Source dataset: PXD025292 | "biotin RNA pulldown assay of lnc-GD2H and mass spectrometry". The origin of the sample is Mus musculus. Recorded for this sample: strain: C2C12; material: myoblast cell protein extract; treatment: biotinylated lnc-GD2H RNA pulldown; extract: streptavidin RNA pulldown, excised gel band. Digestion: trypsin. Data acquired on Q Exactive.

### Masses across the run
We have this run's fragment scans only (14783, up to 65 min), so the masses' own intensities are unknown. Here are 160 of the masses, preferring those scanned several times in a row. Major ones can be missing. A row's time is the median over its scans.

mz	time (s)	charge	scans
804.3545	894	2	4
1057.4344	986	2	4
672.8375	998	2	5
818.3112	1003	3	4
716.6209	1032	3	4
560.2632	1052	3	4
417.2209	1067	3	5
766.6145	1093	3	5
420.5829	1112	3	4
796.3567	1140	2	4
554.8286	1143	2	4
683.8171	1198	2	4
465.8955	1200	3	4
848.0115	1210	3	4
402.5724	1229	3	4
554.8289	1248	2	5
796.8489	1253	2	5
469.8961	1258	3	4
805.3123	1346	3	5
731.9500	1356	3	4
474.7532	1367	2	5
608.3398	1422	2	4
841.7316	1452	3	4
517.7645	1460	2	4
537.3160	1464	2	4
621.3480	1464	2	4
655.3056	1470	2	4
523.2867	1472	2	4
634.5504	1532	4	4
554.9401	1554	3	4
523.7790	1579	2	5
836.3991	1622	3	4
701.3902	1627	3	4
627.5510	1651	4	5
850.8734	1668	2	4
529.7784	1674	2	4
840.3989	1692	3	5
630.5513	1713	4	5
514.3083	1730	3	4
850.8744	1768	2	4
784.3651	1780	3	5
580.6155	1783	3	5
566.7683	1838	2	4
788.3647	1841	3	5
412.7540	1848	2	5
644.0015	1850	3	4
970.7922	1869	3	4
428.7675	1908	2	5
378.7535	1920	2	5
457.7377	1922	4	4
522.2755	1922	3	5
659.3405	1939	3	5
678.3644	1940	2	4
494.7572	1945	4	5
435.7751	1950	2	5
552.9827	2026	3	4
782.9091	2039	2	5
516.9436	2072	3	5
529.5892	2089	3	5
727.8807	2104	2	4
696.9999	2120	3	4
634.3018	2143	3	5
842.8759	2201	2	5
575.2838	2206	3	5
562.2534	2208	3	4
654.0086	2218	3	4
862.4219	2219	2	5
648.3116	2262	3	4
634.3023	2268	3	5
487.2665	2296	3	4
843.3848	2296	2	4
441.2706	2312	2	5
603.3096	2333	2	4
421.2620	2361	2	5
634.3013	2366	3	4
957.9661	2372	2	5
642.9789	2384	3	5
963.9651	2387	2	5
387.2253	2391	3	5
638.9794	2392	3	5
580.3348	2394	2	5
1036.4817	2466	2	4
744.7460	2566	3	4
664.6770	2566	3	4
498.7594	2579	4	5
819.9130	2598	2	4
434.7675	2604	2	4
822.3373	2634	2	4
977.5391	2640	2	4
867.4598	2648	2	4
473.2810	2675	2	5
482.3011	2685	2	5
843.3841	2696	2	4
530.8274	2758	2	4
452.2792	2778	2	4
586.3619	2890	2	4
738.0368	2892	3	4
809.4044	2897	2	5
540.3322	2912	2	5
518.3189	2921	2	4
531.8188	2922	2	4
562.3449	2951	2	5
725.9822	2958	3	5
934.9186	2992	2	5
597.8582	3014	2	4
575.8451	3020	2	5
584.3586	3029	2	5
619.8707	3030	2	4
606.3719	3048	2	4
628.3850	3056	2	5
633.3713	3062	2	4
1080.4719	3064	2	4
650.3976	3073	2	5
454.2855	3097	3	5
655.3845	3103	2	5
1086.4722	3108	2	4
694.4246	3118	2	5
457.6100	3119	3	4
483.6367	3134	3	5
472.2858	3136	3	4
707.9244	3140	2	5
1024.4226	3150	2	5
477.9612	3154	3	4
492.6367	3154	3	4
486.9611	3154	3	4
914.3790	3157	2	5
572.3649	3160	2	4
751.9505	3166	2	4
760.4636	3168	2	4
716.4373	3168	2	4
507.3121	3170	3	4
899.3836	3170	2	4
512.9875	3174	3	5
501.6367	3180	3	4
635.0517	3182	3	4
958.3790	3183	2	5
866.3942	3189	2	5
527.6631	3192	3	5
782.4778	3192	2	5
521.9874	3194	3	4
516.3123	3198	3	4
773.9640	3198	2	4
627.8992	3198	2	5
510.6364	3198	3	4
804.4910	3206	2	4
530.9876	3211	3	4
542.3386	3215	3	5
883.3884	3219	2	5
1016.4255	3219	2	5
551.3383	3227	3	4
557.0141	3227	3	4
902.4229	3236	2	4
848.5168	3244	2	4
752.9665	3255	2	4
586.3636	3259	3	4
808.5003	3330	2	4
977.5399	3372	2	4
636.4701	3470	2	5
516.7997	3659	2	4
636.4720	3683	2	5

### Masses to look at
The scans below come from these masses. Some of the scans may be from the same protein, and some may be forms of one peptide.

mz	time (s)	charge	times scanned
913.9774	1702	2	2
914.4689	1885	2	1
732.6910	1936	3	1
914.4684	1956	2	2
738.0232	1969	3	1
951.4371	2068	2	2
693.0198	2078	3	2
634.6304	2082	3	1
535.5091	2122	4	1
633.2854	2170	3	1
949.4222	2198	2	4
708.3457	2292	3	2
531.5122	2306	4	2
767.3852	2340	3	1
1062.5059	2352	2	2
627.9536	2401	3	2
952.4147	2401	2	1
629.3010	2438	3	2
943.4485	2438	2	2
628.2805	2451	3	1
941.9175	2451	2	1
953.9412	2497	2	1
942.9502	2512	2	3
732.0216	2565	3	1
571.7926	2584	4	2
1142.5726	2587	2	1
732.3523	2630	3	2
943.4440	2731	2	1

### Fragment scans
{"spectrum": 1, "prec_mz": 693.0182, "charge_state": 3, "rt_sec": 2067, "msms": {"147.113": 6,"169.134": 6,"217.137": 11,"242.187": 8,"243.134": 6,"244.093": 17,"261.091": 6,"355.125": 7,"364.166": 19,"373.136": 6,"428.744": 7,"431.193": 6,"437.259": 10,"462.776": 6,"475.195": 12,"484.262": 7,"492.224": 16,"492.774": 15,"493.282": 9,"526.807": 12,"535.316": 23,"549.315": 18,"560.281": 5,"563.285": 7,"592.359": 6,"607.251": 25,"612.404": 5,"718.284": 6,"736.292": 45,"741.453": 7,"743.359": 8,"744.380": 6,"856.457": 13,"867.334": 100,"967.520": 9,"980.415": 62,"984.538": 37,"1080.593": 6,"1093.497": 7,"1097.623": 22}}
Proposed sequence: LKKLEEDQIIMEDQNCK (near certain, 99%)
What each peak is:
147.113 y1
364.166 y3
492.224 y4
607.251 y5
736.292 y6
867.334 y7
980.415 y8
1093.497 y9
242.187 b2
612.404 b5
741.453 b6
428.744 b7 2+
984.538 b8
492.774 b8 2+
1097.623 b9
549.315 b9 2+
475.195 y4-NH3
718.284 y6-H2O
967.520 b8-NH3
484.262 b8-NH3 2+
1080.593 b9-NH3
243.134 internal LE
244.093 internal DQ
261.091 internal ME
355.125 internal EDQ-H2O
373.136 internal EDQ

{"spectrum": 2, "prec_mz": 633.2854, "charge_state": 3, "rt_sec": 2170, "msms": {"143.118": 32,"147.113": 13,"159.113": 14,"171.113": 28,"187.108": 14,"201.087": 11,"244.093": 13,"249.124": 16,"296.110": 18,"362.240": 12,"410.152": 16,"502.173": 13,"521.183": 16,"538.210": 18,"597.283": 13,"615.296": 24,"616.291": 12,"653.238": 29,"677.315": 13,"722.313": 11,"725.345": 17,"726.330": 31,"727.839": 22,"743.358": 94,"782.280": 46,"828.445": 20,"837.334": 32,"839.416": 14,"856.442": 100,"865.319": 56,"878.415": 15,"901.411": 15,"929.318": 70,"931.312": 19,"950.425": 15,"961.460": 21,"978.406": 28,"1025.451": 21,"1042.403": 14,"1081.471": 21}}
Proposed sequence: KLEEDQIIM(+15.99)EDQNC(+45.99)K (near certain, 99%)
What each peak is:
147.113 y1
296.110 y2
410.152 y3
538.210 y4
653.238 y5
782.280 y6
929.318 y7
1042.403 y8
615.296 b5
743.358 b6
856.442 b7
521.183 y4-NH3
865.319 y7-CH4SO
978.406 y8-CH4SO
597.283 b5-H2O
725.345 b6-H2O
726.330 b6-NH3
839.416 b7-NH3
828.445 a7
244.093 internal DQ

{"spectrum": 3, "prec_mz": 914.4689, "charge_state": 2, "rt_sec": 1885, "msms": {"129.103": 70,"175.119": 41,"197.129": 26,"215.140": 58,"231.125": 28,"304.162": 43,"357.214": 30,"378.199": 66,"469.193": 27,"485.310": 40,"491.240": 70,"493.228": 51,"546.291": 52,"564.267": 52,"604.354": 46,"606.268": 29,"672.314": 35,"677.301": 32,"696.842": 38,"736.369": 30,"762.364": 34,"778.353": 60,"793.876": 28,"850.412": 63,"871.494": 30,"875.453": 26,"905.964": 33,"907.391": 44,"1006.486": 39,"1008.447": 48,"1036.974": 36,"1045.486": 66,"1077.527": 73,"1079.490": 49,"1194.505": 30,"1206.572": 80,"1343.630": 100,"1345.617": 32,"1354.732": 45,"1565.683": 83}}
Proposed sequence: LKN(+0.98)KHEAMITDLEER (very likely, 95%)
What each peak is:
175.119 y1
304.162 y2
546.291 y4
762.364 y6
875.453 y7
1006.486 y8
1077.527 y9
1206.572 y10
1343.630 y11
672.314 y11 2+
736.369 y12 2+
793.876 y13 2+
357.214 b3
485.310 b4
604.354 b5-H2O
905.964 precursor-NH3 2+

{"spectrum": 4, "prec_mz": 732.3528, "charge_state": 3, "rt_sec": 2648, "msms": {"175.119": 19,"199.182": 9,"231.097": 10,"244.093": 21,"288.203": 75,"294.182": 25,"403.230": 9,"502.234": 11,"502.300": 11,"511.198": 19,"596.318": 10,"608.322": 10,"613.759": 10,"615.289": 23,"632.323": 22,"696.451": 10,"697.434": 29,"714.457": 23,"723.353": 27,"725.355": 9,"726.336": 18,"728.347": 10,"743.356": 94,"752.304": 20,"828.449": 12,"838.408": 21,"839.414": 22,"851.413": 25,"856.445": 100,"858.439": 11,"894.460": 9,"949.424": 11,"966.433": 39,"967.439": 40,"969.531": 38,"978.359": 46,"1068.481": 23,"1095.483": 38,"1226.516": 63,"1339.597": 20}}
Against scan 2, this peptide measures about 297.20 Da heavier. The peaks in common include that scan's b5, b6 and b7. Moved by the same mass: that scan's y7 to 1226.516 (y10 here), y8 to 1339.597 (y11 here).
Proposed sequence: KLEEDQIIMEDQN(+0.98)C(+45.99)KLAK (very likely, 95%)
What each peak is:
608.322 y5
723.353 y6
851.413 y7
966.433 y8
1095.483 y9
1226.516 y10
613.759 y10 2+
1339.597 y11
615.289 b5
743.356 b6
856.445 b7
969.531 b8
949.424 y8-NH3
725.355 b6-H2O
839.414 b7-NH3
728.347 b12-NH3 2+
828.449 a7
726.336 precursor-H2O 3+
244.093 internal DQ
967.439 y8 M+1

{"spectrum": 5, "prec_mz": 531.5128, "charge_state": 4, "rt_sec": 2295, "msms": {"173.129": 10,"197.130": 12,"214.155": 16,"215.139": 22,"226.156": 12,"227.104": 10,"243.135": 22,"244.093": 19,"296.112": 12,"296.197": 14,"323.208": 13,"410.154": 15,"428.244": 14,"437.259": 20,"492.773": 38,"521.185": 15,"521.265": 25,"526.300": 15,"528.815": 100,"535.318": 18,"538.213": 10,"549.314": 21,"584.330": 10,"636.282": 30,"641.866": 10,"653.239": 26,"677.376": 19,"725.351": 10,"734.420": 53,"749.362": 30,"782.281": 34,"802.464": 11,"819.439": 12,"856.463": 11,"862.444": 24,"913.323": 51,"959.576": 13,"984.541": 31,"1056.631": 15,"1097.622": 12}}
Compared with scan 1, the neutral mass is about 45.99 Da heavier. The peaks in common include scan 1's b8, b8 2+, b9 and b9 2+. Shifted by that mass: scan 1's y3 to 410.154, y4 to 538.213, y5 to 653.239, y6 to 782.281, y7 to 913.323.
Proposed sequence: LKKLEEDQIIMEDQNC(+45.99)K (near certain, 99%)
What each peak is:
296.112 y2
410.154 y3
538.213 y4
653.239 y5
782.281 y6
913.323 y7
984.541 b8
492.773 b8 2+
1097.622 b9
549.314 b9 2+
521.185 y4-NH3

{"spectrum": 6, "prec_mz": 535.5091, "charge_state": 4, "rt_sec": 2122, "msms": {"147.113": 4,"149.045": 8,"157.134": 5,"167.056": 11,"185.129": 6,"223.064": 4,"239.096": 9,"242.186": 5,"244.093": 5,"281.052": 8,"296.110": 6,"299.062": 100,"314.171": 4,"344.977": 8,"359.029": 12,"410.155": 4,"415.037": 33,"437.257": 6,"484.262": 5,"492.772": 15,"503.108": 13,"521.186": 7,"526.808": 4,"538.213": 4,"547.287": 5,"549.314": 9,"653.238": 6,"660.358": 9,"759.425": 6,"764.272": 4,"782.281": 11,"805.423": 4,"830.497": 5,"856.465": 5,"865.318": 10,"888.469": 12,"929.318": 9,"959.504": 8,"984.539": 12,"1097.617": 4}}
Against scan 5, the neutral mass is about 15.99 Da heavier. Recurring here: scan 5's b8 2+, b9, b9 2+, y2, y3, y4, y5 and y6. Moved by the same mass: that scan's y7 to 929.318.
Proposed sequence: LKKLEEDQIIM(+15.99)EDQNC(+45.99)K (near certain, 99%)
What each peak is:
147.113 y1
296.110 y2
410.155 y3
538.213 y4
653.238 y5
782.281 y6
929.318 y7
242.186 b2
984.539 b8
492.772 b8 2+
1097.617 b9
549.314 b9 2+
521.186 y4-NH3
764.272 y6-H2O
865.318 y7-CH4SO
484.262 b8-NH3 2+

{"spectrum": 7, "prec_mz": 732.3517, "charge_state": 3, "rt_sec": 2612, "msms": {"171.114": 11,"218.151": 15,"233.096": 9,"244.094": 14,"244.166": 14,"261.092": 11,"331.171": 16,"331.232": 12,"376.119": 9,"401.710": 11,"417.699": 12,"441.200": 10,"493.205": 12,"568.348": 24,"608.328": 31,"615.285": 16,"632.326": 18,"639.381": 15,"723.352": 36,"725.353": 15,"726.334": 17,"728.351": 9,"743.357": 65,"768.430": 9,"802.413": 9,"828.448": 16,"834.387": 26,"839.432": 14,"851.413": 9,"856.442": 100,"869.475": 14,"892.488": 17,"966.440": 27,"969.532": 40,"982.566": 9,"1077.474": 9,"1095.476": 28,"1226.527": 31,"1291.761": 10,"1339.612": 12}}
Same precursor as scan 4. The peaks in common include that scan's b8, y5, y6, y7, y8, y9, y10 and y11.
Proposed sequence: KLEEDQIIMEDQN(+0.98)C(+45.99)KLAK (very likely, 90%)
What each peak is:
218.151 y2
331.232 y3
608.328 y5
723.352 y6
851.413 y7
966.440 y8
1095.476 y9
1226.527 y10
1339.612 y11
743.357 b6
856.442 b7
969.532 b8
834.387 y7-NH3
417.699 y7-NH3 2+
1077.474 y9-H2O
725.353 b6-H2O
728.351 b12-NH3 2+
828.448 a7
233.096 internal ME-CO
244.094 internal DQ
261.092 internal ME
376.119 internal MED

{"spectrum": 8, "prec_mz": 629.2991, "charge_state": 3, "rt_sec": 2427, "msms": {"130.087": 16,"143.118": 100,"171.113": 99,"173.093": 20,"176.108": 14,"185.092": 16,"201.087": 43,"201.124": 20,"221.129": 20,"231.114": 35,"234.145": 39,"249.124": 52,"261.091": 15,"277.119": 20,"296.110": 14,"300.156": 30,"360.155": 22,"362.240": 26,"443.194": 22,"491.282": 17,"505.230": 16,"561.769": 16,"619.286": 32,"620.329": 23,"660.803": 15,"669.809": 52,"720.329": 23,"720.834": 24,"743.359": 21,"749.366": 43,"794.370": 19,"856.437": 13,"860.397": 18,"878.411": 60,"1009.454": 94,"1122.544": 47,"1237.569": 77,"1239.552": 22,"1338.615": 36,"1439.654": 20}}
Proposed sequence: VAEFTTN(+0.98)LMEEEEKSK (near certain, 99%)
What each peak is:
234.145 y2
362.240 y3
491.282 y4
620.329 y5
749.366 y6
878.411 y7
1009.454 y8
505.230 y8 2+
1122.544 y9
561.769 y9 2+
1237.569 y10
619.286 y10 2+
1338.615 y11
669.809 y11 2+
1439.654 y12
720.329 y12 2+
171.113 b2
300.156 b3
130.087 y1-NH3
660.803 y11-H2O 2+
860.397 b8-NH3
143.118 a2
173.093 internal AE-CO
201.087 internal AE
221.129 internal FT-CO
231.114 internal FT-H2O
249.124 internal FT
261.091 internal ME
277.119 internal EF
720.834 y12 2+ M+1

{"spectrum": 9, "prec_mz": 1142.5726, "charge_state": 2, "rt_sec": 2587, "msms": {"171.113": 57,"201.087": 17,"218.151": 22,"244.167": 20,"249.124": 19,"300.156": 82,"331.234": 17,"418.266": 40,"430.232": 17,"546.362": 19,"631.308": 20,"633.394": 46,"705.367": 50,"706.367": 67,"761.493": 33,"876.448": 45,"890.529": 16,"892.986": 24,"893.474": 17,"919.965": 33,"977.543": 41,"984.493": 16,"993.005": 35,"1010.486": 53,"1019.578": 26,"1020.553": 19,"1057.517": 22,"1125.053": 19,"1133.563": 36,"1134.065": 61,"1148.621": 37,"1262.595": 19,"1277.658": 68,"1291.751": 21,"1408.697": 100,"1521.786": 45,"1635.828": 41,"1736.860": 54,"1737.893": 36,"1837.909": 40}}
Relative to scan 8, this peptide measures about 398.26 Da heavier. The peaks in common include scan 8's b2 and b3. Shifted by that mass: scan 8's y10 to 1635.828 (y14 here), y11 to 1736.860 (y15 here), y12 to 1837.909 (y16 here).
Proposed sequence: VAEFTTNLMEEEEKSKSLAK (near certain, 99%)
What each peak is:
218.151 y2
331.234 y3
418.266 y4
546.362 y5
633.394 y6
761.493 y7
890.529 y8
1019.578 y9
1148.621 y10
1277.658 y11
1408.697 y12
1521.786 y13
1635.828 y14
1736.860 y15
1837.909 y16
993.005 y17 2+
1057.517 y18 2+
171.113 b2
300.156 b3
876.448 b8
984.493 y17-NH3 2+
631.308 b6-H2O
1133.563 precursor-H2O 2+
1134.065 precursor-NH3 2+
201.087 internal AE
249.124 internal FT
430.232 internal TTNL

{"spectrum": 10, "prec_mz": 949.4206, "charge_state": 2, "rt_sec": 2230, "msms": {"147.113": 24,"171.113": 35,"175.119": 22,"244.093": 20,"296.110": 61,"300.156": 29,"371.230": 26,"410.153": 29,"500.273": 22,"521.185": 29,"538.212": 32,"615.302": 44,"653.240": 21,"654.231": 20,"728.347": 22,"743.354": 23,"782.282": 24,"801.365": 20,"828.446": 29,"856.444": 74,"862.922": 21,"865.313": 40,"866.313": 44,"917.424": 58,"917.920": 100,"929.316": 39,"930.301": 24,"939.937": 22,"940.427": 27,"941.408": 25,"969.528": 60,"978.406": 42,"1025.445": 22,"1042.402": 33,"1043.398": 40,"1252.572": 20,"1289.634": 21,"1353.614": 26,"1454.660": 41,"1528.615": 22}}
Same neutral mass as scan 2, in a different charge state. Recurring here: scan 2's y1, y2, y3, y4, y5, y6, y7 and y8.
Proposed sequence: KLEEDQIIM(+15.99)EDQNC(+45.99)K (near certain, 99%)
What each peak is:
147.113 y1
296.110 y2
410.153 y3
538.212 y4
653.240 y5
782.282 y6
929.316 y7
1042.402 y8
371.230 b3
500.273 b4
615.302 b5
743.354 b6
856.444 b7
969.528 b8
521.185 y4-NH3
978.406 y8-CH4SO
828.446 a7
917.424 precursor-CH4SO 2+
244.093 internal DQ
917.920 precursor-CH4SO 2+ M+1
1043.398 y8 M+1

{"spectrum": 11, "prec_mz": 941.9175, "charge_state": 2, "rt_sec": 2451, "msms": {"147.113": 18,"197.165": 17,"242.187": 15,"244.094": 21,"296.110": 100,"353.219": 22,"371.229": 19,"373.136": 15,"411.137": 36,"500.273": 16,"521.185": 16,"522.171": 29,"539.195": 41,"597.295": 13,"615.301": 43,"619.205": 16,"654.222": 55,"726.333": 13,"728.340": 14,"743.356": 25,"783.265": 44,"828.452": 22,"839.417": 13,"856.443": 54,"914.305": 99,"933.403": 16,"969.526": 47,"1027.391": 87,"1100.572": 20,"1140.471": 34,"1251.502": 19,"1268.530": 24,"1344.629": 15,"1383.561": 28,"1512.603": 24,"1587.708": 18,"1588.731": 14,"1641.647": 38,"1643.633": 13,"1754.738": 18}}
Against scan 7, this peptide measures about 312.21 Da lighter. Shared peaks include that scan's b6, b7 and b8. Moved by the same mass: that scan's y5 to 296.110 (y2 here), y6 to 411.137 (y3 here), y7 to 539.195 (y4 here), y8 to 654.222 (y5 here), y9 to 783.265 (y6 here).
Proposed sequence: KLEEDQIIMEDQN(+0.98)C(+45.99)K (near certain, 99%)
What each peak is:
147.113 y1
296.110 y2
411.137 y3
539.195 y4
654.222 y5
783.265 y6
914.305 y7
1027.391 y8
1140.471 y9
1268.530 y10
1383.561 y11
1512.603 y12
1641.647 y13
1754.738 y14
242.187 b2
371.229 b3
500.273 b4
615.301 b5
743.356 b6
856.443 b7
969.526 b8
1100.572 b9
1344.629 b11
521.185 y4-H2O
522.171 y4-NH3
1251.502 y10-NH3
353.219 b3-H2O
597.295 b5-H2O
726.333 b6-NH3
839.417 b7-NH3
728.340 b12-NH3 2+
828.452 a7
933.403 precursor-NH3 2+
244.094 internal DQ
373.136 internal EDQ

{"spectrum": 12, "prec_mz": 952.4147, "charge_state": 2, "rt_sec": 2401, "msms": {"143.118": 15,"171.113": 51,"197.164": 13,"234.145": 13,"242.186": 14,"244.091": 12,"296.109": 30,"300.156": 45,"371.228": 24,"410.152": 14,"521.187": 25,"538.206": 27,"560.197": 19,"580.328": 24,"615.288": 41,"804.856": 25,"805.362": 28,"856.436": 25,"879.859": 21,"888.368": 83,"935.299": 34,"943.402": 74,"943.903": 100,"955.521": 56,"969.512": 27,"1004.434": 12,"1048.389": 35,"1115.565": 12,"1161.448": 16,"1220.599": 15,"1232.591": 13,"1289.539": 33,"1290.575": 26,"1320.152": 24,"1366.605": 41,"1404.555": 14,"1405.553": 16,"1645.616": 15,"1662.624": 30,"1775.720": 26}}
Against scan 2, the neutral mass is about 5.98 Da heavier. The peaks in common include scan 2's b5, b7, y2, y3 and y4. Moved by the same mass: scan 2's y7 to 935.299, y8 to 1048.389.
Proposed sequence: KLEEDQIIMEDQNC(+45.99)K with a sodium ion in place of a proton (+21.982 Da); the site is not settled (very likely, 90%)
What each peak is:
296.109 y2
410.152 y3
538.206 y4
935.299 y7
1048.389 y8
1161.448 y9
1289.539 y10
1404.555 y11
1662.624 y13
1775.720 y14
888.368 y14 2+
242.186 b2
371.228 b3
615.288 b5
856.436 b7
969.512 b8
1366.605 b11
804.856 b13 2+
521.187 y4-NH3
1645.616 y13-NH3
879.859 y14-NH3 2+
943.402 precursor-H2O 2+
943.903 precursor-NH3 2+
244.091 internal DQ
805.362 b13 2+ M+1
1405.553 y11 M+1

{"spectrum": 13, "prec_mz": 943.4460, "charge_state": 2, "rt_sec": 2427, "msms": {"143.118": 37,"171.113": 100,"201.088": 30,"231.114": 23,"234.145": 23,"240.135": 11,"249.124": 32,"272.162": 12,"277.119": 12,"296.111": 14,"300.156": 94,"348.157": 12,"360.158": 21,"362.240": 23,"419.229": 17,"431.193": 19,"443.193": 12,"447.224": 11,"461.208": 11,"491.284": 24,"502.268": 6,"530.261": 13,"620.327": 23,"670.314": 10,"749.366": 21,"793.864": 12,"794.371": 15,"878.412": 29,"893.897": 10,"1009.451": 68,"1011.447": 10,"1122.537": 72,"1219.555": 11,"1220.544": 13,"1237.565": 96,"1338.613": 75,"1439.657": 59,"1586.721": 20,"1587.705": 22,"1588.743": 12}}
Same neutral mass as scan 8, at another charge and at about the same time. The peaks in common include that scan's y5, y6, y7, y8, y9, y10, y11 and y12.
Proposed sequence: VAEFTTN(+0.98)LMEEEEKSK (near certain, 99%)
What each peak is:
234.145 y2
362.240 y3
491.284 y4
620.327 y5
749.366 y6
878.412 y7
1009.451 y8
1122.537 y9
1237.565 y10
1338.613 y11
1439.657 y12
1586.721 y13
793.864 y13 2+
171.113 b2
300.156 b3
447.224 b4
1219.555 y10-H2O
1220.544 y10-NH3
530.261 b5-H2O
143.118 a2
272.162 a3
419.229 a4
201.088 internal AE
231.114 internal FT-H2O
249.124 internal FT
277.119 internal EF
348.157 internal AEF
360.158 internal N(+0.98)LM
461.208 internal TN(+0.98)LM
794.371 y13 2+ M+1

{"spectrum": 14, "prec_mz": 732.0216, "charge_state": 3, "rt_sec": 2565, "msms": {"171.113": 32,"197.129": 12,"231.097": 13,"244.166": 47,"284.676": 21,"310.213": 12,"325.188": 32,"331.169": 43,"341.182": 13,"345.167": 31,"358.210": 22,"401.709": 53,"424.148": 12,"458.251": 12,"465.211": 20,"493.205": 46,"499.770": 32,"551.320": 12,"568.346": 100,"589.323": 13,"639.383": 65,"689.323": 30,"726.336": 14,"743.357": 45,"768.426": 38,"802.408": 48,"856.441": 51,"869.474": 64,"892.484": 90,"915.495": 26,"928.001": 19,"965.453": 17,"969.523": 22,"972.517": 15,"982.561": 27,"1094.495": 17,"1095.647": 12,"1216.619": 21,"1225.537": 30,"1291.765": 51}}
Relative to scan 7, the neutral mass is about 0.99 Da lighter. The peaks in common include scan 7's b6, b7 and b8. Shifted by that mass: scan 7's y8 to 965.453, y9 to 1094.495, y10 to 1225.537.
Proposed sequence: KLEEDQIIMEDQNC(+45.99)KLAK (very likely, 90%)
What each peak is:
965.453 y8
1094.495 y9
1225.537 y10
689.323 y17 3+
743.357 b6
856.441 b7
969.523 b8

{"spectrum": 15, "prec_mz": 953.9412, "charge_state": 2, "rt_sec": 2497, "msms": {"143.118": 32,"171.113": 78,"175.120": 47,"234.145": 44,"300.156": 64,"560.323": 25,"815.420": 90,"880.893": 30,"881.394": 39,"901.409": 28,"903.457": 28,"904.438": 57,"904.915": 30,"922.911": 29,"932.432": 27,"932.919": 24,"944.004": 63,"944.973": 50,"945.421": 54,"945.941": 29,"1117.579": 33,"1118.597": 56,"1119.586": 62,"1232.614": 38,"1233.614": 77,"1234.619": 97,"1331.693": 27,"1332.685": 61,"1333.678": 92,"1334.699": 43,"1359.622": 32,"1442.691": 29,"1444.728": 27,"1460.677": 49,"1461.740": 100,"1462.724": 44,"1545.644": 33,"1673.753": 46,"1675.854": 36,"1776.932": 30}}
Proposed sequence: VAEFTTNLMEEEEKSK, carrying a sodium ion in place of a proton (+21.982 Da) at an undetermined site (toss-up, 40%)
What each peak is:
234.145 y2
1359.622 y11
1460.677 y12
171.113 b2
300.156 b3
1545.644 b13
1673.753 b14
880.893 b15 2+
143.118 a2
945.421 precursor-NH3 2+
881.394 b15 2+ M+1

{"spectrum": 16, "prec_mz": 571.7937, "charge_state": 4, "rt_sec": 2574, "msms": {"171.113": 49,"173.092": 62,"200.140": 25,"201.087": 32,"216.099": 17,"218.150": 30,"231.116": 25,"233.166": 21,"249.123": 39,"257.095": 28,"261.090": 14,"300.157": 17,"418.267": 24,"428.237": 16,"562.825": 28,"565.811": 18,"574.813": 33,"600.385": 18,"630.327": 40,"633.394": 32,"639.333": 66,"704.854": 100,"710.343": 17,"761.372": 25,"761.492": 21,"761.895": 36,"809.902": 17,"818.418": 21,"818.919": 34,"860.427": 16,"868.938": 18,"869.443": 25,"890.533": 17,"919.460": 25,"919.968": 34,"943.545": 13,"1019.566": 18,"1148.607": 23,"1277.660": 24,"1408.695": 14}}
The same neutral mass as scan 9, at another charge and at about the same time. The peaks in common include scan 9's y4, y6, y7, y8, y9, y10, y11 and y12.
Proposed sequence: VAEFTTNLMEEEEKSKSLAK (near certain, 99%)
What each peak is:
218.150 y2
418.267 y4
633.394 y6
761.492 y7
890.533 y8
1019.566 y9
1148.607 y10
574.813 y10 2+
1277.660 y11
639.333 y11 2+
1408.695 y12
704.854 y12 2+
818.418 y14 2+
868.938 y15 2+
919.460 y16 2+
171.113 b2
300.157 b3
200.140 y2-H2O
565.811 y10-H2O 2+
630.327 y11-H2O 2+
809.902 y14-NH3 2+
860.427 y15-NH3 2+
173.092 internal AE-CO
201.087 internal AE
216.099 internal TN
249.123 internal FT
261.090 internal ME
818.919 y14 2+ M+1
869.443 y15 2+ M+1
919.968 y16 2+ M+1

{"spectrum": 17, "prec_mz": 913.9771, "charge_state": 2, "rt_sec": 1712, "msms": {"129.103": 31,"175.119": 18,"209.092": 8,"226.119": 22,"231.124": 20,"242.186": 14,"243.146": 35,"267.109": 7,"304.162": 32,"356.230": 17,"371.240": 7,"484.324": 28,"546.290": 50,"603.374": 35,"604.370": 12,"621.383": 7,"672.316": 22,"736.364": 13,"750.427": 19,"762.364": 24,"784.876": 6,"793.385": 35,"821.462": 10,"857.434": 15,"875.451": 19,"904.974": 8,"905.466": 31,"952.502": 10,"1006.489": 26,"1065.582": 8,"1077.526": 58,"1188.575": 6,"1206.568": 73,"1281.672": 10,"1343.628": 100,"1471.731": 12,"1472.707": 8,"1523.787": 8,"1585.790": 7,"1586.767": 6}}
Relative to scan 3, this peptide measures about 0.98 Da lighter. Shared peaks include that scan's y6, y7, y8, y9, y10, y11, y11 2+ and y12 2+. Moved by the same mass, divided by the ion's charge: scan 3's b3 to 356.230, b4 to 484.324, y13 2+ to 793.385.
Proposed sequence: LKNKHEAMITDLEER (near certain, 99%)
What each peak is:
175.119 y1
304.162 y2
546.290 y4
762.364 y6
875.451 y7
1006.489 y8
1077.526 y9
1206.568 y10
1343.628 y11
672.316 y11 2+
1471.731 y12
736.364 y12 2+
793.385 y13 2+
857.434 y14 2+
242.186 b2
356.230 b3
484.324 b4
621.383 b5
750.427 b6
821.462 b7
952.502 b8
1065.582 b9
1281.672 b11
1523.787 b13
784.876 y13-NH3 2+
603.374 b5-H2O
904.974 precursor-H2O 2+
905.466 precursor-NH3 2+
243.146 internal KN
267.109 internal HE
371.240 internal KNK

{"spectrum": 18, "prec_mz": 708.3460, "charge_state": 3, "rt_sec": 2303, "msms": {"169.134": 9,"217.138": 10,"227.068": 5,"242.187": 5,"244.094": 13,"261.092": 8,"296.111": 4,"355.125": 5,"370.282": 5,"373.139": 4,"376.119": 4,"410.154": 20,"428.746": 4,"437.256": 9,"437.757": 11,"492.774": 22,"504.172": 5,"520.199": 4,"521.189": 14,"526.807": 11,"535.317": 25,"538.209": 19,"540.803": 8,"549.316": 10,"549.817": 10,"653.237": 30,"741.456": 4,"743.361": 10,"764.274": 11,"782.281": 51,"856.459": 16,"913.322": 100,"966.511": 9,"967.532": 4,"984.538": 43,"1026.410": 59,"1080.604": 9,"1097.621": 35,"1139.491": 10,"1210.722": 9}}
Same neutral mass as scan 5, in a different charge state and at about the same time. Recurring here: scan 5's b9, b9 2+, y2, y3, y4, y5, y6 and y7.
Proposed sequence: LKKLEEDQIIMEDQNC(+45.99)K (near certain, 99%)
What each peak is:
296.111 y2
410.154 y3
538.209 y4
653.237 y5
782.281 y6
913.322 y7
1026.410 y8
1139.491 y9
242.187 b2
370.282 b3
741.456 b6
428.746 b7 2+
984.538 b8
492.774 b8 2+
1097.621 b9
549.316 b9 2+
1210.722 b10
520.199 y4-H2O
521.189 y4-NH3
764.274 y6-H2O
1080.604 b9-NH3
540.803 b9-NH3 2+
244.094 internal DQ
261.092 internal ME
355.125 internal EDQ-H2O
373.139 internal EDQ
376.119 internal MED
549.817 b9 2+ M+1

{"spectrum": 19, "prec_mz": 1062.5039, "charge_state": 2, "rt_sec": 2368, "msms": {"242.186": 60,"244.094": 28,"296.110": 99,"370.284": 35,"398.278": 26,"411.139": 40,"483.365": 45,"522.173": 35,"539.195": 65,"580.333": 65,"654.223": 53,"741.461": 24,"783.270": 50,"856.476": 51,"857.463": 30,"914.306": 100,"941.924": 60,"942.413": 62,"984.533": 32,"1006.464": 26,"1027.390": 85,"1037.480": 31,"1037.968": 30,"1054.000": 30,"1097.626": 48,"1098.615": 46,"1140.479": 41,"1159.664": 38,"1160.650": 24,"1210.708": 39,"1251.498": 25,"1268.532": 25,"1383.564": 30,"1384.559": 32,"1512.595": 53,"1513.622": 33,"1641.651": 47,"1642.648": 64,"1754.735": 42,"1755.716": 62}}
Against scan 5, this peptide measures about 0.97 Da heavier. Shared peaks include that scan's b8, b9 and y2. Shifted by that mass: that scan's y4 to 539.195, y5 to 654.223, y6 to 783.270, y7 to 914.306.
Proposed sequence: LKKLEEDQIIMEDQN(+0.98)C(+45.99)K (near certain, 98%)
What each peak is:
296.110 y2
411.139 y3
539.195 y4
654.223 y5
783.270 y6
914.306 y7
1027.390 y8
1140.479 y9
1268.532 y10
1383.564 y11
1512.595 y12
1641.651 y13
1754.735 y14
941.924 y15 2+
242.186 b2
370.284 b3
483.365 b4
741.461 b6
856.476 b7
984.533 b8
1097.626 b9
1210.708 b10
522.173 y4-NH3
1251.498 y10-NH3
1054.000 precursor-NH3 2+
244.094 internal DQ
1384.559 y11 M+1
1642.648 y13 M+1

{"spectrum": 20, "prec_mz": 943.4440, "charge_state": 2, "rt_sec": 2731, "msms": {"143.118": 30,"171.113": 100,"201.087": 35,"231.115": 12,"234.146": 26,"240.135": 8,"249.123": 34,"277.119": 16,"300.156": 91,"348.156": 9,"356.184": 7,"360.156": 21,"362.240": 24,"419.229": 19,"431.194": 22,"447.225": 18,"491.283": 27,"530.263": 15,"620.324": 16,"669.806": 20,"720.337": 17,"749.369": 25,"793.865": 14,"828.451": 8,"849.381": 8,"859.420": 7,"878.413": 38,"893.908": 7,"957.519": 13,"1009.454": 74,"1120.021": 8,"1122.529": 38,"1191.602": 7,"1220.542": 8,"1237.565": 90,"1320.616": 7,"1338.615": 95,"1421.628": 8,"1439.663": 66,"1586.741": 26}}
The same neutral mass as scan 8, in a different charge state, but 5 min later. Shared peaks include that scan's y7, y8, y9, y10, y11, y11 2+, y12 and y12 2+.
Proposed sequence: VAEFTTN(+0.98)LMEEEEKSK (near certain, 99%)
What each peak is:
234.146 y2
362.240 y3
491.283 y4
620.324 y5
749.369 y6
878.413 y7
1009.454 y8
1122.529 y9
1237.565 y10
1338.615 y11
669.806 y11 2+
1439.663 y12
720.337 y12 2+
1586.741 y13
793.865 y13 2+
893.908 y15 2+
171.113 b2
300.156 b3
447.225 b4
1220.542 y10-NH3
849.381 y14-H2O 2+
530.263 b5-H2O
859.420 b8-H2O
143.118 a2
419.229 a4
201.087 internal AE
231.115 internal FT-H2O
249.123 internal FT
277.119 internal EF
348.156 internal AEF

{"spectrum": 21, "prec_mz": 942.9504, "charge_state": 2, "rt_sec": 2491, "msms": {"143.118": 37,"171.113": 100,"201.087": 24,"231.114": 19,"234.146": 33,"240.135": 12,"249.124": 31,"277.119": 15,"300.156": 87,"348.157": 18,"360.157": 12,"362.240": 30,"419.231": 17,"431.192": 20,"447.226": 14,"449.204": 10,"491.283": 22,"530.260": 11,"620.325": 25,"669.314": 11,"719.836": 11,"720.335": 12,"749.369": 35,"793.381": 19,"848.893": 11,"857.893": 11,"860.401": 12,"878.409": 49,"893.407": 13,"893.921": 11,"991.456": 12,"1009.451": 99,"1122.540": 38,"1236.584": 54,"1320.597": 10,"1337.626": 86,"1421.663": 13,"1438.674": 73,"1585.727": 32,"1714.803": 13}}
Against scan 20, the neutral mass is about 0.99 Da lighter. Recurring here: that scan's y2, y3, y4, y5, y6, y7, y8 and y9. Shifted by that mass, divided by the ion's charge: scan 20's y10 to 1236.584, y11 to 1337.626, y11 2+ to 669.314, y12 to 1438.674, y12 2+ to 719.836.
Proposed sequence: VAEFTTNLMEEEEKSK (near certain, 99%)
What each peak is:
234.146 y2
362.240 y3
491.283 y4
620.325 y5
749.369 y6
878.409 y7
1009.451 y8
1122.540 y9
1236.584 y10
1337.626 y11
669.314 y11 2+
1438.674 y12
719.836 y12 2+
1585.727 y13
793.381 y13 2+
1714.803 y14
857.893 y14 2+
893.407 y15 2+
171.113 b2
300.156 b3
447.226 b4
860.401 y7-H2O
991.456 y8-H2O
1320.597 y11-NH3
1421.663 y12-NH3
848.893 y14-H2O 2+
530.260 b5-H2O
143.118 a2
419.231 a4
201.087 internal AE
231.114 internal FT-H2O
249.124 internal FT
277.119 internal EF
348.157 internal AEF
449.204 internal AEFT
720.335 y12 2+ M+1

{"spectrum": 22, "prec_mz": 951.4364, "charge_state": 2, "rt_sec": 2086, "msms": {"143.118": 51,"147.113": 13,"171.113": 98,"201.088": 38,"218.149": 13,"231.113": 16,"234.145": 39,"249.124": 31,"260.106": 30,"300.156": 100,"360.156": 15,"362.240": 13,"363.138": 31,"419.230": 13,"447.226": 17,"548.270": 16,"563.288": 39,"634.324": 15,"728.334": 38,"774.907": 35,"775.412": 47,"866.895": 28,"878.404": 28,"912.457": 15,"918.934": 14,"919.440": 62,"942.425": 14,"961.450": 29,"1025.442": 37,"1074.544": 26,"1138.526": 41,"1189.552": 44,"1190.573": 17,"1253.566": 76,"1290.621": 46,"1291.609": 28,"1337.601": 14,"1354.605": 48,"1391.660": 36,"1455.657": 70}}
Against scan 13, the neutral mass is about 15.98 Da heavier. Shared peaks include that scan's b2, b3, b4, y2, y3 and y7. Moved by the same mass: that scan's y8 to 1025.442, y9 to 1138.526, y10 to 1253.566, y11 to 1354.605, y12 to 1455.657.
Proposed sequence: VAEFTTN(+0.98)LM(+15.99)EEEEKSK (near certain, 98%)
What each peak is:
147.113 y1
234.145 y2
362.240 y3
878.404 y7
1025.442 y8
1138.526 y9
1253.566 y10
1354.605 y11
1455.657 y12
728.334 y12 2+
171.113 b2
300.156 b3
447.226 b4
548.270 b5
961.450 y8-CH4SO
1189.552 y10-CH4SO
1337.601 y11-NH3
1391.660 y12-CH4SO
143.118 a2
419.230 a4
919.440 precursor-CH4SO 2+
942.425 precursor-H2O 2+
201.088 internal AE
231.113 internal FT-H2O
249.124 internal FT

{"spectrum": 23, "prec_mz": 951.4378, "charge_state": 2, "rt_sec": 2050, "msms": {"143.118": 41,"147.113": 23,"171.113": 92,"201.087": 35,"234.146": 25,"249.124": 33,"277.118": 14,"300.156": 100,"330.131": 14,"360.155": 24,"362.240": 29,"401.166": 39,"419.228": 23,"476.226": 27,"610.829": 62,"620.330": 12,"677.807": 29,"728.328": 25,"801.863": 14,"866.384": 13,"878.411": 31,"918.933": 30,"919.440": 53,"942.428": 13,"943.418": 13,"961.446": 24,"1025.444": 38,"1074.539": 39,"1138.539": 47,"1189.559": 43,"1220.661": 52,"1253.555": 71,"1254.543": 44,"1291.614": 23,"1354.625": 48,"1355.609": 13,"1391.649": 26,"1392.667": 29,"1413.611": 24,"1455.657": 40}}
Same precursor as scan 22. Shared peaks include scan 22's y2, y3, y7, y8, y9, y10, y12 and y12 2+.
Proposed sequence: VAEFTTN(+0.98)LM(+15.99)EEEEKSK (near certain, 99%)
What each peak is:
147.113 y1
234.146 y2
362.240 y3
620.330 y5
878.411 y7
1025.444 y8
1138.539 y9
1253.555 y10
677.807 y11 2+
1455.657 y12
728.328 y12 2+
801.863 y13 2+
866.384 y14 2+
171.113 b2
300.156 b3
961.446 y8-CH4SO
1074.539 y9-CH4SO
1189.559 y10-CH4SO
1391.649 y12-CH4SO
143.118 a2
919.440 precursor-CH4SO 2+
942.428 precursor-H2O 2+
201.087 internal AE
249.124 internal FT
277.118 internal EF

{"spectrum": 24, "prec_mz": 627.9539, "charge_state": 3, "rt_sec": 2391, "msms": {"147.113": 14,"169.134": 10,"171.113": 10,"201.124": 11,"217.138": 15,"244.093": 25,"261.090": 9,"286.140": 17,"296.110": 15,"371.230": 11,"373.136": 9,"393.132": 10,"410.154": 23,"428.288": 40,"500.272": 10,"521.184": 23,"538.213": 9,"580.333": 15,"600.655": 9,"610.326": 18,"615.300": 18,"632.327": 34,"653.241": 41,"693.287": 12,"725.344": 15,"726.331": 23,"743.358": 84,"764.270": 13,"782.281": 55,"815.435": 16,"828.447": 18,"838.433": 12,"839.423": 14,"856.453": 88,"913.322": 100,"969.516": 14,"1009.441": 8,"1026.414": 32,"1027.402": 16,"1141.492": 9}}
Against scan 11, the neutral mass is about 0.98 Da lighter. Recurring here: scan 11's b3, b4, b5, b6, y1 and y2. Shifted by that mass: scan 11's y3 to 410.154, y4 to 538.213, y5 to 653.241, y6 to 782.281, y7 to 913.322.
Proposed sequence: KLEEDQIIMEDQNC(+45.99)K (near certain, 99%)
What each peak is:
147.113 y1
296.110 y2
410.154 y3
538.213 y4
653.241 y5
782.281 y6
913.322 y7
1026.414 y8
371.230 b3
500.272 b4
615.300 b5
743.358 b6
521.184 y4-NH3
764.270 y6-H2O
725.344 b6-H2O
726.331 b6-NH3
838.433 b7-H2O
839.423 b7-NH3
244.093 internal DQ
261.090 internal ME
373.136 internal EDQ

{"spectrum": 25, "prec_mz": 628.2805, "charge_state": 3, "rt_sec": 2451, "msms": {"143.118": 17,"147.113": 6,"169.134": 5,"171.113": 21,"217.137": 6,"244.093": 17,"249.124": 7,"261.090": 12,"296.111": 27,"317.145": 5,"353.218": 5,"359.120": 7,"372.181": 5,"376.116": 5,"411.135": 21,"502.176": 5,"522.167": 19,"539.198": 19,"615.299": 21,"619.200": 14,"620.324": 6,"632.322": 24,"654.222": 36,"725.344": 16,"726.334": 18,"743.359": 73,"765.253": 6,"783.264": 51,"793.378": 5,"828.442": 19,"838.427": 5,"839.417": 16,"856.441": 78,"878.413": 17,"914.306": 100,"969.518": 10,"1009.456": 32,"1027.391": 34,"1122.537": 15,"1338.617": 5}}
The same neutral mass as scan 11, in a different charge state and at about the same time. Recurring here: that scan's y1, y2, y3, y4, y5, y6, y7 and y8.
Proposed sequence: KLEEDQIIMEDQN(+0.98)C(+45.99)K (near certain, 99%)
What each peak is:
147.113 y1
296.111 y2
411.135 y3
539.198 y4
654.222 y5
783.264 y6
914.306 y7
1027.391 y8
615.299 b5
743.359 b6
372.181 b6 2+
856.441 b7
969.518 b8
522.167 y4-NH3
765.253 y6-H2O
353.218 b3-H2O
725.344 b6-H2O
726.334 b6-NH3
838.427 b7-H2O
839.417 b7-NH3
828.442 a7
244.093 internal DQ
261.090 internal ME
359.120 internal DQN(+0.98)
376.116 internal MED
502.176 internal EEDQ

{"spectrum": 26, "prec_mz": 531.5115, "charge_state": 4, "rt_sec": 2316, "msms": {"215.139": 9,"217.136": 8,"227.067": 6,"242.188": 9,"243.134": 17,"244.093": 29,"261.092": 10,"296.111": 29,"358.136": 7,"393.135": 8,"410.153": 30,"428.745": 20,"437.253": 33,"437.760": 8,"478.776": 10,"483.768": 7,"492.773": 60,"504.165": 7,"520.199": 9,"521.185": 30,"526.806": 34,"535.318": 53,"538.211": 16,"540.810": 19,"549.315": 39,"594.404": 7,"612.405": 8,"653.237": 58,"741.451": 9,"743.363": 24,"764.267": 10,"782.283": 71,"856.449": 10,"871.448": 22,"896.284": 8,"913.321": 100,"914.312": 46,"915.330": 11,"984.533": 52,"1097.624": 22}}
The same neutral mass as scan 18, at another charge and at about the same time. Recurring here: scan 18's b9, b9 2+, y2, y3, y4, y5, y6 and y7.
Proposed sequence: LKKLEEDQIIMEDQNC(+45.99)K (near certain, 99%)
What each peak is:
296.111 y2
410.153 y3
538.211 y4
653.237 y5
782.283 y6
913.321 y7
242.188 b2
612.405 b5
741.451 b6
428.745 b7 2+
984.533 b8
492.773 b8 2+
1097.624 b9
549.315 b9 2+
520.199 y4-H2O
521.185 y4-NH3
764.267 y6-H2O
594.404 b5-H2O
483.768 b8-H2O 2+
215.139 internal LE-CO
243.134 internal LE
244.093 internal DQ
261.092 internal ME
358.136 internal DQN

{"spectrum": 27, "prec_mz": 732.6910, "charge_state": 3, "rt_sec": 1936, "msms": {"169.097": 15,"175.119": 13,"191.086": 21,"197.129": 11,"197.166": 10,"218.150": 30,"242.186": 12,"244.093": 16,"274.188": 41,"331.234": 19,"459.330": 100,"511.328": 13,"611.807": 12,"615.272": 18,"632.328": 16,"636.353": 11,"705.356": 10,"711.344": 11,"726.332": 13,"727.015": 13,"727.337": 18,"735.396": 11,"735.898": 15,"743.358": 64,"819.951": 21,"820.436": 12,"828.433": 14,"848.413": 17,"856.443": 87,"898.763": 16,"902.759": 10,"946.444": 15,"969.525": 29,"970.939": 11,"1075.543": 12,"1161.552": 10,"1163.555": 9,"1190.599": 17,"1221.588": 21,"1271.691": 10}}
Proposed sequence: KLEEDQIIMEDQNC(+45.99)KLAK as its M+2 isotope (likely, 70%); or KLEEDQIIMEDQN(+0.98)C(+45.99)KLAK as its M+1 isotope (long shot, 10%); or KLEEDQIIMEDQ(+0.98)NC(+45.99)KLAK as its M+1 isotope (long shot, 10%)
A deamidated peptide is hard to tell from a heavier isotope of the unmodified one.
What each peak is under the best match:
218.150 y2
331.234 y3
459.330 y4
242.186 b2
743.358 b6
856.443 b7
969.525 b8
726.332 b6-NH3
244.093 internal DQ
727.337 b6-NH3 M+1

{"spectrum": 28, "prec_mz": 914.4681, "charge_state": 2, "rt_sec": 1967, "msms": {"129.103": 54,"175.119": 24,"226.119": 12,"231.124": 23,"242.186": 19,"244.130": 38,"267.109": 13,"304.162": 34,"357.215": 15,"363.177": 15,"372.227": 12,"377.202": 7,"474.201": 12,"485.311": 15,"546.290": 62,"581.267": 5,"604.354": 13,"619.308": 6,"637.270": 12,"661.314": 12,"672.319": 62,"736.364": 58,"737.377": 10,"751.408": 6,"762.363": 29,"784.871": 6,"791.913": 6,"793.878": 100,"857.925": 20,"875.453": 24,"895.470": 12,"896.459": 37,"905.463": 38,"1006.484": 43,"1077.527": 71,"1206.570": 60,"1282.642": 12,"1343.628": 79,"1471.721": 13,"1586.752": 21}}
The same precursor as scan 3. Shared peaks include that scan's y7, y8, y9, y10, y11, y11 2+, y12 2+ and y13 2+.
Proposed sequence: LKN(+0.98)KHEAMITDLEER (near certain, 99%)
What each peak is:
175.119 y1
304.162 y2
546.290 y4
661.314 y5
762.363 y6
875.453 y7
1006.484 y8
1077.527 y9
1206.570 y10
1343.628 y11
672.319 y11 2+
1471.721 y12
736.364 y12 2+
1586.752 y13
793.878 y13 2+
857.925 y14 2+
242.186 b2
357.215 b3
485.311 b4
751.408 b6
1282.642 b11
784.871 y13-H2O 2+
604.354 b5-H2O
905.463 precursor-H2O 2+
244.130 internal KN(+0.98)
267.109 internal HE
372.227 internal KN(+0.98)K

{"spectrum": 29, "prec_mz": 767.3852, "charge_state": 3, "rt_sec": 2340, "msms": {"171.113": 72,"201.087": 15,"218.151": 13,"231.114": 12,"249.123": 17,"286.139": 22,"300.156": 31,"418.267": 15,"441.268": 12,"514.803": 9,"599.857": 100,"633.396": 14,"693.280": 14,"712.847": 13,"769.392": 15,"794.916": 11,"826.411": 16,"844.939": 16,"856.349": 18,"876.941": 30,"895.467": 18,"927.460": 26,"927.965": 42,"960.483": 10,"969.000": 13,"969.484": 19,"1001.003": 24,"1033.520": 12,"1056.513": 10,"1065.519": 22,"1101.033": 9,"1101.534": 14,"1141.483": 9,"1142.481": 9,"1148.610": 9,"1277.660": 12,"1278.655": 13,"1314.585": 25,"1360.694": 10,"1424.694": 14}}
Compared with scan 16, the neutral mass is about 15.99 Da heavier. Recurring here: that scan's b2, b3, y2, y4, y6, y10 and y11. Moved by the same mass, divided by the ion's charge: scan 16's y12 to 1424.694, y12 2+ to 712.847, y14 2+ to 826.411, y15 2+ to 876.941, y16 2+ to 927.460.
Proposed sequence: VAEFTTNLM(+15.99)EEEEKSKSLAK (near certain, 99%)
What each peak is:
218.151 y2
418.267 y4
633.396 y6
1148.610 y10
1277.660 y11
1424.694 y12
712.847 y12 2+
769.392 y13 2+
826.411 y14 2+
876.941 y15 2+
927.460 y16 2+
1001.003 y17 2+
1065.519 y18 2+
1101.033 y19 2+
171.113 b2
300.156 b3
1360.694 y12-CH4SO
844.939 y15-CH4SO 2+
895.467 y16-CH4SO 2+
969.000 y17-CH4SO 2+
1033.520 y18-CH4SO 2+
1056.513 y18-H2O 2+
201.087 internal AE
231.114 internal FT-H2O
249.123 internal FT
927.965 y16 2+ M+1
1101.534 y19 2+ M+1
1278.655 y11 M+1

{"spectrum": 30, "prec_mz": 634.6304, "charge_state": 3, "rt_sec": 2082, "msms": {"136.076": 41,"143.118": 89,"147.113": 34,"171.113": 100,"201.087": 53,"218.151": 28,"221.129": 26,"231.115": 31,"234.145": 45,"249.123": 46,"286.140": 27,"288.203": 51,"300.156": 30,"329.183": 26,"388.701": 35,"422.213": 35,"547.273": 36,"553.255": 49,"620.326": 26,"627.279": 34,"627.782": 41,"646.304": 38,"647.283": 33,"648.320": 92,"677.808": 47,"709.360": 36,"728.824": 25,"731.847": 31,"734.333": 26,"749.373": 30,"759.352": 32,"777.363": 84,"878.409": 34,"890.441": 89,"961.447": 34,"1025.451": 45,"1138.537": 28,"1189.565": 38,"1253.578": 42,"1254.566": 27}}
The same neutral mass as scan 23, at another charge. Recurring here: that scan's b3, y1, y2, y5, y7, y8, y9 and y11 2+.
Proposed sequence: VAEFTTN(+0.98)LM(+15.99)EEEEKSK (near certain, 98%)
What each peak is:
147.113 y1
234.145 y2
620.326 y5
749.373 y6
878.409 y7
1025.451 y8
1138.537 y9
627.279 y10 2+
677.808 y11 2+
171.113 b2
300.156 b3
961.447 y8-CH4SO
1189.565 y10-CH4SO
143.118 a2
627.782 y10 2+ M+1

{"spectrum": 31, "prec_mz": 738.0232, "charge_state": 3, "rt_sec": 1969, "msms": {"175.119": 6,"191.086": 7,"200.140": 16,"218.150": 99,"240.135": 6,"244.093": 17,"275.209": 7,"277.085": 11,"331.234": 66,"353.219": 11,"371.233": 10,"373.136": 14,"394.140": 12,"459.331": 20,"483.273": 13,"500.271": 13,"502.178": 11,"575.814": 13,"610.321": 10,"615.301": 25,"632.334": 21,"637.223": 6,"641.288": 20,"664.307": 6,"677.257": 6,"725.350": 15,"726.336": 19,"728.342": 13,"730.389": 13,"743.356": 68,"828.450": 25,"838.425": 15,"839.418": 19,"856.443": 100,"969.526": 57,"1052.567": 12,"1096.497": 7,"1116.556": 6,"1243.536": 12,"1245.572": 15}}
Against scan 14, this peptide measures about 18.00 Da heavier. Shared peaks include scan 14's b6, b7 and b8. Moved by the same mass: that scan's y10 to 1243.536.
Proposed sequence: KLEEDQIIM(+15.99)EDQNC(+47.98)KLAK (likely, 80%)
What each peak is:
218.150 y2
331.234 y3
459.331 y4
610.321 y5
1096.497 y9
1243.536 y10
371.233 b3
500.271 b4
615.301 b5
743.356 b6
856.443 b7
969.526 b8
1116.556 b9
200.140 y2-H2O
353.219 b3-H2O
725.350 b6-H2O
726.336 b6-NH3
838.425 b7-H2O
839.418 b7-NH3
1052.567 b9-CH4SO
828.450 a7
244.093 internal DQ
277.085 internal M(+15.99)E
373.136 internal EDQ
394.140 internal NC(+47.98)K
502.178 internal EEDQ

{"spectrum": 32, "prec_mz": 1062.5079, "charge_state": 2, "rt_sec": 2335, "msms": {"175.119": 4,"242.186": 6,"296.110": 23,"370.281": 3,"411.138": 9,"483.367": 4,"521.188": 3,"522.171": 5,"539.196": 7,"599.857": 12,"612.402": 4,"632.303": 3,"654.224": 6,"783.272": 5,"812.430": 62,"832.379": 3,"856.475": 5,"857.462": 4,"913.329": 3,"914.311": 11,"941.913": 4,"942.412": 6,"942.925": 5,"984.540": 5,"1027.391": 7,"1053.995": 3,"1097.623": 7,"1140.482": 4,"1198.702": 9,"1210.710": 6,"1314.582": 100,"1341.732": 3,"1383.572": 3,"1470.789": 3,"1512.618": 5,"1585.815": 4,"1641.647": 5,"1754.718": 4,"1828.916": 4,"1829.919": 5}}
Same precursor as scan 19. The peaks in common include that scan's y7, y8, y9, y11, y12, y13, y14 and y15 2+.
Proposed sequence: LKKLEEDQIIMEDQN(+0.98)C(+45.99)K (near certain, 99%)
What each peak is:
296.110 y2
411.138 y3
539.196 y4
654.224 y5
783.272 y6
914.311 y7
1027.391 y8
1140.482 y9
1383.572 y11
1512.618 y12
1641.647 y13
1754.718 y14
941.913 y15 2+
242.186 b2
370.281 b3
483.367 b4
612.402 b5
856.475 b7
984.540 b8
1097.623 b9
1210.710 b10
1341.732 b11
1470.789 b12
1585.815 b13
1828.916 b15
521.188 y4-H2O
522.171 y4-NH3
1053.995 precursor-NH3 2+
942.412 y15 2+ M+1
1829.919 b15 M+1

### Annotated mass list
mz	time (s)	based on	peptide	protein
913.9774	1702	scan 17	LKNKHEAMITDLEER	Myh9
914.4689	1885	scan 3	LKN(+0.98)KHEAMITDLEER	Myh9
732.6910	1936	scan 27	KLEEDQIIMEDQNC(+45.99)KLAK as its M+2 isotope (uncertain)	Myh9
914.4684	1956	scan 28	LKN(+0.98)KHEAMITDLEER	Myh9
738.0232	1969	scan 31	KLEEDQIIM(+15.99)EDQNC(+47.98)KLAK (uncertain)	Myh9, if the peptide is right
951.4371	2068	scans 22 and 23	VAEFTTN(+0.98)LM(+15.99)EEEEKSK	Myh9
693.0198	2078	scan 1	LKKLEEDQIIMEDQNCK	Myh9
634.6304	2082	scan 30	VAEFTTN(+0.98)LM(+15.99)EEEEKSK	Myh9
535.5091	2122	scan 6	LKKLEEDQIIM(+15.99)EDQNC(+45.99)K	Myh9
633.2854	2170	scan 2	KLEEDQIIM(+15.99)EDQNC(+45.99)K	Myh9
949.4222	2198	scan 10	KLEEDQIIM(+15.99)EDQNC(+45.99)K	Myh9
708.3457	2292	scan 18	LKKLEEDQIIMEDQNC(+45.99)K	Myh9
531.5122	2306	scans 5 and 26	LKKLEEDQIIMEDQNC(+45.99)K	Myh9
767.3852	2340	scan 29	VAEFTTNLM(+15.99)EEEEKSKSLAK	Myh9
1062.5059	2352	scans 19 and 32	LKKLEEDQIIMEDQN(+0.98)C(+45.99)K	Myh9
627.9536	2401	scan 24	KLEEDQIIMEDQNC(+45.99)K	Myh9
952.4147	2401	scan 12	KLEEDQIIMEDQNC(+45.99)K + a sodium ion in place of a proton (+21.982 Da) (site open)	Myh9
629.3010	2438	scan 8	VAEFTTN(+0.98)LMEEEEKSK	Myh9
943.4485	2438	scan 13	VAEFTTN(+0.98)LMEEEEKSK	Myh9
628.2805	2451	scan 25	KLEEDQIIMEDQN(+0.98)C(+45.99)K	Myh9
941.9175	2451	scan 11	KLEEDQIIMEDQN(+0.98)C(+45.99)K	Myh9
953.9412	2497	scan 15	VAEFTTNLMEEEEKSK with a sodium ion in place of a proton (+21.982 Da); the site is not settled (only a guess)	Myh9, if the peptide is right
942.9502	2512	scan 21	VAEFTTNLMEEEEKSK	Myh9
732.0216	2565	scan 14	KLEEDQIIMEDQNC(+45.99)KLAK	Myh9
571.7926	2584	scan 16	VAEFTTNLMEEEEKSKSLAK	Myh9
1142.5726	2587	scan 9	VAEFTTNLMEEEEKSKSLAK	Myh9
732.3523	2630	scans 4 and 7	KLEEDQIIMEDQN(+0.98)C(+45.99)KLAK	Myh9
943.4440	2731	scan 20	VAEFTTN(+0.98)LMEEEEKSK	Myh9

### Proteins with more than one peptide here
- Scans 1, 2, 3, 4, 5, 6, 7, 8, 9, 10, 11, 12, 13, 14, 16, 17, 18, 19, 20, 21, 22, 23, 24, 25, 26, 27, 28, 29, 30 and 32: 6 peptides of Myosin-9 (Myh9, Q8VDD5). These scans cover residues 973-992 and 1001-1035 of its 1960 residues. Scans 15 and 31 may belong here too.